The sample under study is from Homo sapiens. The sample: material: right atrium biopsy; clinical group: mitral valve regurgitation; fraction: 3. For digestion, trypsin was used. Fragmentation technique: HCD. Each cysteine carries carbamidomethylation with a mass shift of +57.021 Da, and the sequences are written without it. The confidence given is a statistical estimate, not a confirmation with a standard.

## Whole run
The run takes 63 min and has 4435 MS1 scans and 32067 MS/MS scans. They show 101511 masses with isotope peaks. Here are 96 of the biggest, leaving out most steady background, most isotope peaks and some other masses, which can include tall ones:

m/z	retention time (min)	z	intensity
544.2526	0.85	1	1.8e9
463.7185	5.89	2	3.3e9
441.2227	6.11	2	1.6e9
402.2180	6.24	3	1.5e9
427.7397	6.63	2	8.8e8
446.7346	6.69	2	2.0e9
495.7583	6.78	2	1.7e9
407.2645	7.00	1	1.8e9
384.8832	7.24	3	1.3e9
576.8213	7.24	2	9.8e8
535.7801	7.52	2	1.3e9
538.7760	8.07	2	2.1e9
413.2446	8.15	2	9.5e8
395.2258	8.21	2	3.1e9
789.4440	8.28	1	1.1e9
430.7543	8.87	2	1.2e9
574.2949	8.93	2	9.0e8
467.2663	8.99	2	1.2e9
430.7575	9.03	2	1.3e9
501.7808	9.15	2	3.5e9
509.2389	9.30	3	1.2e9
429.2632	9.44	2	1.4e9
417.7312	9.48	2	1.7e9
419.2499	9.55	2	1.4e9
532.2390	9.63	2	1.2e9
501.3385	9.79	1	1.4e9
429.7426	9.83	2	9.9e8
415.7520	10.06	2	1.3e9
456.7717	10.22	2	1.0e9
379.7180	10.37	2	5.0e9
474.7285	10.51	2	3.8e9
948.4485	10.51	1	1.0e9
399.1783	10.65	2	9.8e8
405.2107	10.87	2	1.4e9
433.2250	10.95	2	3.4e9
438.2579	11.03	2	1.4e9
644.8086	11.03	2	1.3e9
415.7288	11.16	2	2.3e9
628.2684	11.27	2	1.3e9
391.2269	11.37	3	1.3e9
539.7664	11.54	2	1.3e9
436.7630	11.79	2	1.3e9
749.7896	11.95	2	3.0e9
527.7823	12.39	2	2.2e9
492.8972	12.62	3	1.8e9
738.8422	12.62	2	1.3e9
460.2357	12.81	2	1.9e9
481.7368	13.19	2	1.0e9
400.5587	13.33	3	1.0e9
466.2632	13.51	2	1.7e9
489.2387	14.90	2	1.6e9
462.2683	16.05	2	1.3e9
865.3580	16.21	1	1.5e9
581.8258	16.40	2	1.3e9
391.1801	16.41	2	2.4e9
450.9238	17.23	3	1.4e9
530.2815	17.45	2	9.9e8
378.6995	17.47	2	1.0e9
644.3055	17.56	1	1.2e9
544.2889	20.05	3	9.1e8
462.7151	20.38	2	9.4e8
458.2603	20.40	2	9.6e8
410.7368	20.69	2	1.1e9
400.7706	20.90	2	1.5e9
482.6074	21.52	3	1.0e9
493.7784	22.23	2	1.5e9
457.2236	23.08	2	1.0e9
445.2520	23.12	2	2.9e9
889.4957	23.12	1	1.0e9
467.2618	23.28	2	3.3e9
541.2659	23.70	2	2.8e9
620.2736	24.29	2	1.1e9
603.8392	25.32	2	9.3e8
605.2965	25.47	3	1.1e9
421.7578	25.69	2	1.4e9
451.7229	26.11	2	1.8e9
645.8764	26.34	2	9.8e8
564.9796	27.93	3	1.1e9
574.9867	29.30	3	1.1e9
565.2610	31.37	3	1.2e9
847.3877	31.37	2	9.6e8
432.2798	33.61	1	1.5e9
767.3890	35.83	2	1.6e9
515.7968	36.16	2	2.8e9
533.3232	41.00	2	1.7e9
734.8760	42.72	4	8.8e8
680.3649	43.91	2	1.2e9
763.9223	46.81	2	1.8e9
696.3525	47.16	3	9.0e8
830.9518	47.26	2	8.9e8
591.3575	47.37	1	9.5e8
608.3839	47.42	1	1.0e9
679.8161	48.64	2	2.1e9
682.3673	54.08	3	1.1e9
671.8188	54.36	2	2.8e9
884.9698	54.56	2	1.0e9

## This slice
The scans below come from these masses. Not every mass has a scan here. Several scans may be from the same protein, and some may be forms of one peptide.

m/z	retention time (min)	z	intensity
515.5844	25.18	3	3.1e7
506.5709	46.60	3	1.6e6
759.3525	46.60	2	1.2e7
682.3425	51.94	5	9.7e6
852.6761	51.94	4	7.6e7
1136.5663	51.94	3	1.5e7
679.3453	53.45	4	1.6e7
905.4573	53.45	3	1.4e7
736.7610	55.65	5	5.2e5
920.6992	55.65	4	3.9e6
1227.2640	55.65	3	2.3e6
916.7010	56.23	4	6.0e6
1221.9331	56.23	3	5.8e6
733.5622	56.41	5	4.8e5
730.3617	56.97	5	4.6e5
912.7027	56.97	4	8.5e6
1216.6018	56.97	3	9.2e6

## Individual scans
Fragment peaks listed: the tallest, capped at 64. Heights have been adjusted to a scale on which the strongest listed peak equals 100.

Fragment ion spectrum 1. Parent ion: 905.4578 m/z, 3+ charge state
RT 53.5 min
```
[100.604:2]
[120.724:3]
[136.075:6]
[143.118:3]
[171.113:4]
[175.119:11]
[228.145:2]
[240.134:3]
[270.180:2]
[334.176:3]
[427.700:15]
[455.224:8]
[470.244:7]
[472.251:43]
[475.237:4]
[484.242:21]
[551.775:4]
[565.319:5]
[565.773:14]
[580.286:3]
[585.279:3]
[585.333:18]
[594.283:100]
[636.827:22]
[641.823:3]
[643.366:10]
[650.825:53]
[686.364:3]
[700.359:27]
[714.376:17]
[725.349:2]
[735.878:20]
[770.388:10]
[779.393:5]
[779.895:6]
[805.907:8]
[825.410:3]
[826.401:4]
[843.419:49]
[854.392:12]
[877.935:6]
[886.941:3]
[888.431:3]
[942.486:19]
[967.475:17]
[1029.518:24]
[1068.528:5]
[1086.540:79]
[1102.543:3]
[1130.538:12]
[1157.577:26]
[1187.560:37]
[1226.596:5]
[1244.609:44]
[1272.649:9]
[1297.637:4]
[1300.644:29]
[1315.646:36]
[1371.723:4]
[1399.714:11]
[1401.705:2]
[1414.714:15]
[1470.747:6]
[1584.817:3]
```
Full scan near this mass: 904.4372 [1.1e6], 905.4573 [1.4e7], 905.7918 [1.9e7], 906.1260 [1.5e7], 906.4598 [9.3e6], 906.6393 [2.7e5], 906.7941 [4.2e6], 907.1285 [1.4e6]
Plausible peptides:
1. ARHSLCELYGIVASAGSVEELPAER: secure
Assigned peaks: [(136.075, "immonium Y"), (143.118, "GI-CO internal"), (171.113, "GI internal"), (175.119, "y(1)"), (228.145, "b(2)"), (270.180, "GIV internal"), (334.176, "LYG internal"), (427.700, "b(7)++"), (455.224, "y(4)-NH3"), (472.251, "y(4)"), (475.237, "b(8)-H2O++"), (484.242, "b(8)++"), (565.319, "b(5)"), (565.773, "b(9)++"), (585.279, "b(10)-H2O++"), (585.333, "y(5)"), (594.283, "b(10)++"), (641.823, "b(11)-H2O++"), (650.825, "b(11)++"), (700.359, "b(12)++"), (714.376, "y(6)"), (725.349, "b(6)"), (735.878, "b(13)++"), (770.388, "b(14)-H2O++"), (779.393, "b(14)++"), (779.895, "b(14)++ isotope"), (805.907, "b(15)-H2O++"), (825.410, "y(7)-H2O"), (826.401, "a(7)"), (843.419, "y(7)"), (854.392, "b(7)"), (877.935, "b(17)-H2O++"), (886.941, "b(17)++"), (942.486, "y(8)"), (967.475, "b(8)"), (1029.518, "y(9)"), (1068.528, "y(10)-H2O"), (1086.540, "y(10)"), (1102.543, "a(9)"), (1130.538, "b(9)"), (1157.577, "y(11)"), (1187.560, "b(10)"), (1226.596, "y(12)-H2O"), (1244.609, "y(12)"), (1272.649, "a(11)"), (1297.637, "y(13)-H2O"), (1300.644, "b(11)"), (1315.646, "y(13)"), (1371.723, "a(12)"), (1399.714, "b(12)"), (1414.714, "y(14)"), (1470.747, "b(13)"), (1584.817, "y(16)")]

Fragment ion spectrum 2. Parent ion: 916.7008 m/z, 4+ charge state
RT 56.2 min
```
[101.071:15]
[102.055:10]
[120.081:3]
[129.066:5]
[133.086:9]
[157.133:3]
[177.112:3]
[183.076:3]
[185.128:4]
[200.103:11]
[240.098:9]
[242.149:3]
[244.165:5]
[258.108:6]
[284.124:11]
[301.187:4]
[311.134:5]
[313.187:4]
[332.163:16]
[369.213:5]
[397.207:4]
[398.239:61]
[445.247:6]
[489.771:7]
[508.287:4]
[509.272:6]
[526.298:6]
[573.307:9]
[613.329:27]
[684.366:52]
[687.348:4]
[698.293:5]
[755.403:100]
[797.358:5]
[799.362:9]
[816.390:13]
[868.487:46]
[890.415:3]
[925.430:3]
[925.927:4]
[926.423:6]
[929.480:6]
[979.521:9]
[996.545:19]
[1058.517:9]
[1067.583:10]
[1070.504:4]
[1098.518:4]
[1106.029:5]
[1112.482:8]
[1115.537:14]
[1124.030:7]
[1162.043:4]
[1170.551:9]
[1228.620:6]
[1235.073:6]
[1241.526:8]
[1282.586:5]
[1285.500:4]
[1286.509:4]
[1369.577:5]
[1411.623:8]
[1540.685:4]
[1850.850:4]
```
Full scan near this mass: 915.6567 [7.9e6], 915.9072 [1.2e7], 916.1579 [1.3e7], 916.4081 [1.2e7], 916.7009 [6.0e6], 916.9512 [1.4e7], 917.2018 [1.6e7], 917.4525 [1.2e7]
Plausible peptides:
1. LAM(+15.99)LQNELEGLGDIFHPMNAEEQAQLAASQPGPK: secure
Assigned peaks: [(101.071, "immonium Q"), (102.055, "immonium E"), (120.081, "immonium F"), (157.133, "a(2)"), (185.128, "b(2)"), (200.103, "QA internal"), (240.098, "EQ-H2O internal"), (242.149, "LQ internal"), (244.165, "y(2)"), (258.108, "EQ internal"), (301.187, "y(3)"), (313.187, "AQL internal"), (332.163, "b(3)"), (398.239, "y(4)"), (445.247, "b(4)"), (489.771, "y(10)-H2O++"), (509.272, "y(5)-NH3"), (526.298, "y(5)"), (573.307, "b(5)"), (613.329, "y(6)"), (684.366, "y(7)"), (687.348, "b(6)"), (755.403, "y(8)"), (799.362, "b(7)-NH3"), (816.390, "b(7)"), (868.487, "y(9)"), (929.480, "b(8)"), (979.521, "y(10)-NH3"), (996.545, "y(10)"), (1058.517, "b(9)"), (1067.583, "y(11)"), (1070.504, "b(19)++"), (1098.518, "b(10)-NH3"), (1106.029, "b(20)++"), (1115.537, "b(10)"), (1162.043, "b(21)-NH3++"), (1170.551, "b(21)++"), (1228.620, "b(11)"), (1235.073, "b(22)++")]

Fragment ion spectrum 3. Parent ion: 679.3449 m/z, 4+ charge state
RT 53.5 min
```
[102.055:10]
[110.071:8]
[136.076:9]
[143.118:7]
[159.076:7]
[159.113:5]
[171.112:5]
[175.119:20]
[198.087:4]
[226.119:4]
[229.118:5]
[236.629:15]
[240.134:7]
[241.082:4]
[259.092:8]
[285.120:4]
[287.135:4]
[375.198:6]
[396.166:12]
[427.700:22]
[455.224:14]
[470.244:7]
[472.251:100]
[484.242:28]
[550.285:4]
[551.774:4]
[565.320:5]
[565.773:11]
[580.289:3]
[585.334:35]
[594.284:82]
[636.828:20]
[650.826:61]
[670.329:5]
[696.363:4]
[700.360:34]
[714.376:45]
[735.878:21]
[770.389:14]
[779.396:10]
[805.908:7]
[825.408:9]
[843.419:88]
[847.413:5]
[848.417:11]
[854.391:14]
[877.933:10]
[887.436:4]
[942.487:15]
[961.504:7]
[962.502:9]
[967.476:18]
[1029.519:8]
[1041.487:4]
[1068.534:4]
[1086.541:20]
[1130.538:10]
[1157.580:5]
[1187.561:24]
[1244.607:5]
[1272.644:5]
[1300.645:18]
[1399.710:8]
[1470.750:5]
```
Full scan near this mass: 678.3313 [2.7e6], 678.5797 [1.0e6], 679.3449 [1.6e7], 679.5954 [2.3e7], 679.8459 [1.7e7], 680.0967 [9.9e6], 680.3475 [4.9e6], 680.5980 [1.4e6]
Same neutral mass as scan 1, at another charge and at about the same time. The peaks in common include that scan's y(5), y(6), y(7), y(8), y(9), y(10), y(11) and y(12).
Plausible peptides:
1. ARHSLCELYGIVASAGSVEELPAER: secure
Assigned peaks: [(102.055, "immonium E"), (110.071, "immonium H"), (136.076, "immonium Y"), (143.118, "GI-CO internal"), (159.076, "AS internal"), (171.112, "GI internal"), (175.119, "y(1)"), (229.118, "VE internal"), (236.629, "y(4)++"), (241.082, "EE-H2O internal"), (259.092, "EE internal"), (287.135, "y(2)-NH3"), (375.198, "y(3)"), (427.700, "b(7)++"), (455.224, "y(4)-NH3"), (472.251, "y(4)"), (484.242, "b(8)++"), (565.320, "b(5)"), (565.773, "b(9)++"), (585.334, "y(5)"), (594.284, "b(10)++"), (650.826, "b(11)++"), (696.363, "y(6)-H2O"), (700.360, "b(12)++"), (714.376, "y(6)"), (735.878, "b(13)++"), (770.389, "b(14)-H2O++"), (779.396, "b(14)++"), (805.908, "b(15)-H2O++"), (825.408, "y(7)-H2O"), (843.419, "y(7)"), (847.413, "b(24)+++"), (854.391, "b(7)"), (877.933, "b(17)-H2O++"), (942.487, "y(8)"), (967.476, "b(8)"), (1029.519, "y(9)"), (1068.534, "y(10)-H2O"), (1086.541, "y(10)"), (1130.538, "b(9)"), (1157.580, "y(11)"), (1187.561, "b(10)"), (1244.607, "y(12)"), (1272.644, "a(11)"), (1300.645, "b(11)"), (1399.710, "b(12)"), (1470.750, "b(13)")]

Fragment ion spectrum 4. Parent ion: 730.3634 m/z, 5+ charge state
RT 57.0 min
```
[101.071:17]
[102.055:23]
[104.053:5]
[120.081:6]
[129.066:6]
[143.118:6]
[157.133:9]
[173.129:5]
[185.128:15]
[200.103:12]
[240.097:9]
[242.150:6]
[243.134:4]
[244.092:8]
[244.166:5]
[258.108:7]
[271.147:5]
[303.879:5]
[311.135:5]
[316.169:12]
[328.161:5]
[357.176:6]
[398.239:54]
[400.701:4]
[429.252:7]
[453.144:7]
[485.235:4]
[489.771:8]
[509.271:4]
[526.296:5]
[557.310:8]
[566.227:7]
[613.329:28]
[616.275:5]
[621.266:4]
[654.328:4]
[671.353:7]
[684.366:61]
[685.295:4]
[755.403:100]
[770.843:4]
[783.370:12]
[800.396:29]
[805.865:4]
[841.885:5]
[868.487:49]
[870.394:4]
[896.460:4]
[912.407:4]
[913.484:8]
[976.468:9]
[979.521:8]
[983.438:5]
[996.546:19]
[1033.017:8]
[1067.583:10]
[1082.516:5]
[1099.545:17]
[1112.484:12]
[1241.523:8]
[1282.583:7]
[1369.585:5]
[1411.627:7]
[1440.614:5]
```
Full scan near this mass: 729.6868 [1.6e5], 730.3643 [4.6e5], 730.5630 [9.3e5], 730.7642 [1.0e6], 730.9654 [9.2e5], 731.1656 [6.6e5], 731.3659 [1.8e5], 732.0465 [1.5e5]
Against scan 2, the neutral mass is about 15.99 Da lighter. Recurring here: that scan's y(4), y(5), y(6), y(7), y(8), y(9), y(10) and y(11). Shifted by that mass: scan 2's b(3) to 316.169, b(4) to 429.252, b(5) to 557.310, b(6) to 671.353, b(7) to 800.396.
Plausible peptides:
1. LAMLQNELEGLGDIFHPMNAEEQAQLAASQPGPK: secure
Assigned peaks: [(101.071, "immonium Q"), (102.055, "immonium E"), (104.053, "immonium M"), (120.081, "immonium F"), (157.133, "a(2)"), (185.128, "b(2)"), (200.103, "QA internal"), (240.097, "EQ-H2O internal"), (242.150, "LQ internal"), (243.134, "EL internal"), (244.092, "NE internal"), (244.166, "y(2)"), (258.108, "EQ internal"), (316.169, "b(3)"), (328.161, "QAQ internal"), (357.176, "NEL internal"), (398.239, "y(4)"), (429.252, "b(4)"), (485.235, "LQNE internal"), (489.771, "y(10)-H2O++"), (509.271, "y(5)-NH3"), (526.296, "y(5)"), (557.310, "b(5)"), (613.329, "y(6)"), (654.328, "b(6)-NH3"), (671.353, "b(6)"), (684.366, "y(7)"), (755.403, "y(8)"), (783.370, "b(7)-NH3"), (800.396, "b(7)"), (868.487, "y(9)"), (896.460, "b(8)-NH3"), (913.484, "b(8)"), (979.521, "y(10)-NH3"), (996.546, "y(10)"), (1067.583, "y(11)"), (1082.516, "b(10)-NH3"), (1099.545, "b(10)"), (1282.583, "b(23)-NH3++")]

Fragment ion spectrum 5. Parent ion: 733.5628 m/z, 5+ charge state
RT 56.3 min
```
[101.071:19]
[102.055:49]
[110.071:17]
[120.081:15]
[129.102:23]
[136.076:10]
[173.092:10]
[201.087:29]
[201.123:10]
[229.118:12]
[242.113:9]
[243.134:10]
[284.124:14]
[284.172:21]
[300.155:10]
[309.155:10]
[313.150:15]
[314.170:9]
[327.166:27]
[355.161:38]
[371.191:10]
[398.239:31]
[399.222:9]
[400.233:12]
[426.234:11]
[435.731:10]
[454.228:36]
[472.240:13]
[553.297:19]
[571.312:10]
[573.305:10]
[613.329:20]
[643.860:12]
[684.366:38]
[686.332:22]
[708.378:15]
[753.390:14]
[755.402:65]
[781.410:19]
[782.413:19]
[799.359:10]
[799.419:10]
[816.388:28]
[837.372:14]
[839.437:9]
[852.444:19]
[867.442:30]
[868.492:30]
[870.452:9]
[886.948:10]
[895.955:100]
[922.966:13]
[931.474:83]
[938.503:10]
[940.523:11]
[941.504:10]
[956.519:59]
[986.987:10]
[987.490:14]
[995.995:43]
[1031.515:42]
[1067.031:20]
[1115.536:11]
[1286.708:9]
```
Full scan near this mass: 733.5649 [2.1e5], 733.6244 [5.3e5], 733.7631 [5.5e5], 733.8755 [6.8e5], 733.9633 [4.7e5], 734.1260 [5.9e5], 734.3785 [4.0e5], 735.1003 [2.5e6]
The same neutral mass as scan 2, at another charge and at about the same time. The peaks in common include that scan's b(5), b(7), b(10), y(4), y(6), y(7), y(8) and y(9).
Plausible peptides:
1. LAM(+15.99)LQNELEGLGDIFHPMNAEEQAQLAASQPGPK: uncertain
Assigned peaks: [(101.071, "immonium Q"), (102.055, "immonium E"), (110.071, "immonium H"), (120.081, "immonium F"), (129.102, "y(1)-H2O"), (300.155, "LEG internal"), (313.150, "SQP internal"), (398.239, "y(4)"), (399.222, "LGDI internal"), (426.234, "y(9)-NH3++"), (573.305, "b(5)"), (613.329, "y(6)"), (684.366, "y(7)"), (755.402, "y(8)"), (799.359, "b(7)-NH3"), (816.388, "b(7)"), (868.492, "y(9)"), (1115.536, "b(10)")]

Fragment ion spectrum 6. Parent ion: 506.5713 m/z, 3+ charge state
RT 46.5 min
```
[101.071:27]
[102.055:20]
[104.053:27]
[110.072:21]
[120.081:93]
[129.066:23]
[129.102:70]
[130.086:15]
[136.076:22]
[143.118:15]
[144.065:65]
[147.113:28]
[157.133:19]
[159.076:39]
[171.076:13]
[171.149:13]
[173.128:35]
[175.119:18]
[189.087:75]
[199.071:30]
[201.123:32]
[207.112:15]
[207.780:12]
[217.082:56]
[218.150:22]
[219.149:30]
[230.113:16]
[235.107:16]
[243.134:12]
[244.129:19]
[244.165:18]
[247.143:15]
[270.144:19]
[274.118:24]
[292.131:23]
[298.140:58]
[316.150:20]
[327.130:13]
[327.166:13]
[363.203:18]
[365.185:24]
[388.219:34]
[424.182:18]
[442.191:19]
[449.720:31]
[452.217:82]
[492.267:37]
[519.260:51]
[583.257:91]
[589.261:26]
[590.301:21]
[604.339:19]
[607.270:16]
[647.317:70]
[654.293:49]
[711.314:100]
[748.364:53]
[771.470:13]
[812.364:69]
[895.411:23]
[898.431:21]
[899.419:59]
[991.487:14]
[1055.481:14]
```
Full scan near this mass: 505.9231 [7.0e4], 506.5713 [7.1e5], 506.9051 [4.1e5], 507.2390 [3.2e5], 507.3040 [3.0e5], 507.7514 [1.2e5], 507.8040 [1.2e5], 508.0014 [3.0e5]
Plausible peptides:
1. DTVFSGVTGAMSM(+15.99)AK: secure
Assigned peaks: [(101.071, "GA-CO internal"), (104.053, "immonium M"), (120.081, "immonium F"), (129.066, "GA internal"), (129.102, "y(1)-H2O"), (130.086, "y(1)-NH3"), (147.113, "y(1)"), (159.076, "TG internal"), (189.087, "a(2)"), (199.071, "b(2)-H2O"), (201.123, "y(2)-NH3"), (207.112, "FS-CO internal"), (217.082, "b(2)"), (218.150, "y(2)"), (219.149, "VF-CO internal"), (230.113, "TGA internal"), (235.107, "FS internal"), (244.129, "SGV internal"), (247.143, "VF internal"), (292.131, "y(5)++"), (298.140, "b(3)-H2O"), (316.150, "b(3)"), (365.185, "y(3)"), (388.219, "y(4)-CH4SO"), (452.217, "y(4)"), (519.260, "y(5)-CH4SO"), (583.257, "y(5)"), (589.261, "b(6)-H2O"), (607.270, "b(6)"), (647.317, "y(7)-CH4SO"), (654.293, "y(6)"), (711.314, "y(7)"), (748.364, "y(8)-CH4SO"), (812.364, "y(8)"), (991.487, "y(11)-CH4SO"), (1055.481, "y(11)")]

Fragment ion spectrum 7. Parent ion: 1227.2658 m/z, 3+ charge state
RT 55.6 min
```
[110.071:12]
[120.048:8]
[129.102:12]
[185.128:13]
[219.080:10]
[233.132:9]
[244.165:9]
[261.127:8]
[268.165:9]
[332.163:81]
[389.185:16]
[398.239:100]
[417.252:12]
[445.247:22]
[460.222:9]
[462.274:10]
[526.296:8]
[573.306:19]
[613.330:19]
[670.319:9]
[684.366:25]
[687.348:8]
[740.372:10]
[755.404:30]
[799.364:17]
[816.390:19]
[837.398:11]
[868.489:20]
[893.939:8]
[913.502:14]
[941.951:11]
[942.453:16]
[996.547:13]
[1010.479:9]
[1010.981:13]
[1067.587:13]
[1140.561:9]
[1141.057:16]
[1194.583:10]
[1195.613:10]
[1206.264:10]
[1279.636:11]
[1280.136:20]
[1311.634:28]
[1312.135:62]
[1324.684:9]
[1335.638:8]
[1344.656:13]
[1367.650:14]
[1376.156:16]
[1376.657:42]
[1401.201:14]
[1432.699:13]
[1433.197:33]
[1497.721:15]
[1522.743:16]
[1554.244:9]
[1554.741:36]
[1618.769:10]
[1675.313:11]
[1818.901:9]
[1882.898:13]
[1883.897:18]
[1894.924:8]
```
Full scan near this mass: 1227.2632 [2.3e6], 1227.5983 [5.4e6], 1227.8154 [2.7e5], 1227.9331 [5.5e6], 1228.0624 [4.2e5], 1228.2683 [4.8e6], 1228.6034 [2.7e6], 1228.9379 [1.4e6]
Against scan 2, the neutral mass is about 16.00 Da heavier. Recurring here: that scan's y(4), y(5), y(6), y(7), y(8), y(9), y(10) and y(11).
Plausible peptides:
1. LAM(+15.99)LQNELEGLGDIFHPM(+15.99)NAEEQAQLAASQPGPK: secure
Assigned peaks: [(110.071, "immonium H"), (129.102, "y(1)-H2O"), (185.128, "b(2)"), (219.080, "AM(+15.99) internal"), (233.132, "M(+15.99)L-CO internal"), (244.165, "y(2)"), (261.127, "M(+15.99)L internal"), (268.165, "b(3)-CH4SO"), (332.163, "b(3)"), (389.185, "M(+15.99)LQ internal"), (398.239, "y(4)"), (417.252, "a(4)"), (445.247, "b(4)"), (460.222, "AM(+15.99)LQ internal"), (526.296, "y(5)"), (573.306, "b(5)"), (613.330, "y(6)"), (670.319, "b(6)-NH3"), (684.366, "y(7)"), (687.348, "b(6)"), (755.404, "y(8)"), (799.364, "b(7)-NH3"), (816.390, "b(7)"), (868.489, "y(9)"), (941.951, "y(18)++"), (942.453, "y(18)++ isotope"), (996.547, "y(10)"), (1010.479, "y(19)++"), (1010.981, "y(19)++ isotope"), (1067.587, "y(11)"), (1140.561, "y(21)++"), (1141.057, "y(21)++ isotope"), (1279.636, "y(25)-CH4SO++"), (1280.136, "y(25)-CH4SO++ isotope"), (1311.634, "y(25)++"), (1312.135, "y(25)++ isotope"), (1324.684, "y(13)"), (1367.650, "y(26)-NH3++"), (1376.156, "y(26)++"), (1376.657, "y(26)++ isotope"), (1432.699, "y(27)++"), (1433.197, "y(27)++ isotope"), (1554.244, "y(29)++"), (1818.901, "y(18)-CH4SO"), (1882.898, "y(18)"), (1883.897, "y(18) isotope"), (1894.924, "b(17)")]

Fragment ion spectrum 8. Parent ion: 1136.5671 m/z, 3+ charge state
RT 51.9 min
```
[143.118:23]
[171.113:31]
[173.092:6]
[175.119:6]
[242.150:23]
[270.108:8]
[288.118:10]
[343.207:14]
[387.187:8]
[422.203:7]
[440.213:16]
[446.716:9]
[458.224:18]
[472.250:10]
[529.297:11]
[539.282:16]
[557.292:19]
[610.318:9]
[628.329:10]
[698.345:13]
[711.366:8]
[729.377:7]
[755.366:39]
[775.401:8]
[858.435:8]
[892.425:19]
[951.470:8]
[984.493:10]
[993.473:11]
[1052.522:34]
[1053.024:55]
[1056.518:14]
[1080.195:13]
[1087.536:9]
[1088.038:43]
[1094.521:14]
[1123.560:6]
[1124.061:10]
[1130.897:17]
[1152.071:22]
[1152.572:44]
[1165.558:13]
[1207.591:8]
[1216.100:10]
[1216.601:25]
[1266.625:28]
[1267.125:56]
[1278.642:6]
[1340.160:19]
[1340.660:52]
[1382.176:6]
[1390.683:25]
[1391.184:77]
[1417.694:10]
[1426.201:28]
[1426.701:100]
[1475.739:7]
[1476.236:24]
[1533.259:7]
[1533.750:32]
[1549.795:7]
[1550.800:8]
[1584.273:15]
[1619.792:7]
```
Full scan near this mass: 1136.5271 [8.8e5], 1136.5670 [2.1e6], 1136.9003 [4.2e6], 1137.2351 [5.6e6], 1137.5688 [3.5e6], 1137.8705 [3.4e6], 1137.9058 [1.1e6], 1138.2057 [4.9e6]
Plausible peptides:
1. GLATDVATFTQGAAPGREDTGLLATTHGPEEAPR: secure
Assigned peaks: [(143.118, "a(2)"), (171.113, "b(2)"), (173.092, "AT internal"), (175.119, "y(1)"), (242.150, "b(3)"), (270.108, "ATD-H2O internal"), (288.118, "ATD internal"), (343.207, "y(3)"), (387.187, "ATDV internal"), (440.213, "b(5)-H2O"), (446.716, "y(8)++"), (458.224, "b(5)"), (472.250, "y(4)"), (529.297, "a(6)"), (539.282, "b(6)-H2O"), (557.292, "b(6)"), (610.318, "b(7)-H2O"), (628.329, "b(7)"), (698.345, "y(6)"), (711.366, "b(8)-H2O"), (729.377, "b(8)"), (755.366, "y(7)"), (775.401, "y(15)++"), (858.435, "b(9)-H2O"), (892.425, "y(8)"), (993.473, "y(9)"), (1052.522, "y(20)++"), (1053.024, "y(20)++ isotope"), (1056.518, "b(22)-H2O++"), (1087.536, "b(11)-H2O"), (1088.038, "y(21)++"), (1094.521, "y(10)"), (1123.560, "y(22)++"), (1124.061, "y(22)++ isotope"), (1130.897, "precursor-NH3+++"), (1152.071, "y(23)++"), (1152.572, "y(23)++ isotope"), (1165.558, "y(11)"), (1207.591, "y(24)-NH3++"), (1216.100, "y(24)++"), (1216.601, "y(24)++ isotope"), (1266.625, "y(25)++"), (1267.125, "y(25)++ isotope"), (1278.642, "y(12)"), (1340.160, "y(26)++"), (1340.660, "y(26)++ isotope"), (1382.176, "y(27)-NH3++"), (1390.683, "y(27)++"), (1391.184, "y(27)++ isotope"), (1417.694, "y(28)-NH3++"), (1426.201, "y(28)++"), (1475.739, "y(29)++"), (1549.795, "y(15)"), (1550.800, "y(15) isotope")]

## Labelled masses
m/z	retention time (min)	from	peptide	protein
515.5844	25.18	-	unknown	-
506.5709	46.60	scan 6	DTVFSGVTGAMSM(+15.99)AK	PLIN4
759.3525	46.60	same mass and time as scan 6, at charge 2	DTVFSGVTGAMSM(+15.99)AK	PLIN4
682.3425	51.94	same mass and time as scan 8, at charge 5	GLATDVATFTQGAAPGREDTGLLATTHGPEEAPR	PLIN4
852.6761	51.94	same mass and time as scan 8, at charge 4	GLATDVATFTQGAAPGREDTGLLATTHGPEEAPR	PLIN4
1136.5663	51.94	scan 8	GLATDVATFTQGAAPGREDTGLLATTHGPEEAPR	PLIN4
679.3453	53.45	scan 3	ARHSLCELYGIVASAGSVEELPAER	PLIN4
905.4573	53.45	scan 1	ARHSLCELYGIVASAGSVEELPAER	PLIN4
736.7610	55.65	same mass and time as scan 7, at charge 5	LAM(+15.99)LQNELEGLGDIFHPM(+15.99)NAEEQAQLAASQPGPK	PLIN4
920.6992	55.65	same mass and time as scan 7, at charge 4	LAM(+15.99)LQNELEGLGDIFHPM(+15.99)NAEEQAQLAASQPGPK	PLIN4
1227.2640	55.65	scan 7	LAM(+15.99)LQNELEGLGDIFHPM(+15.99)NAEEQAQLAASQPGPK	PLIN4
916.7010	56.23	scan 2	LAM(+15.99)LQNELEGLGDIFHPMNAEEQAQLAASQPGPK	PLIN4
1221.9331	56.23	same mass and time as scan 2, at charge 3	LAM(+15.99)LQNELEGLGDIFHPMNAEEQAQLAASQPGPK	PLIN4
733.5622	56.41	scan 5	LAM(+15.99)LQNELEGLGDIFHPMNAEEQAQLAASQPGPK (uncertain)	PLIN4, if the peptide is right
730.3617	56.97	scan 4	LAMLQNELEGLGDIFHPMNAEEQAQLAASQPGPK	PLIN4
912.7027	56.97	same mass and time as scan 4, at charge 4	LAMLQNELEGLGDIFHPMNAEEQAQLAASQPGPK	PLIN4
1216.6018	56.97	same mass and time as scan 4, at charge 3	LAMLQNELEGLGDIFHPMNAEEQAQLAASQPGPK	PLIN4

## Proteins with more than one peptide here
- Scans 1, 2, 3, 4, 6, 7 and 8: 4 peptides of Perilipin-4 (PLIN4, Q96Q06). These scans cover residues 995-1009, 1115-1182 and 1305-1329 of its 1371 residues. Scan 5 may belong here too.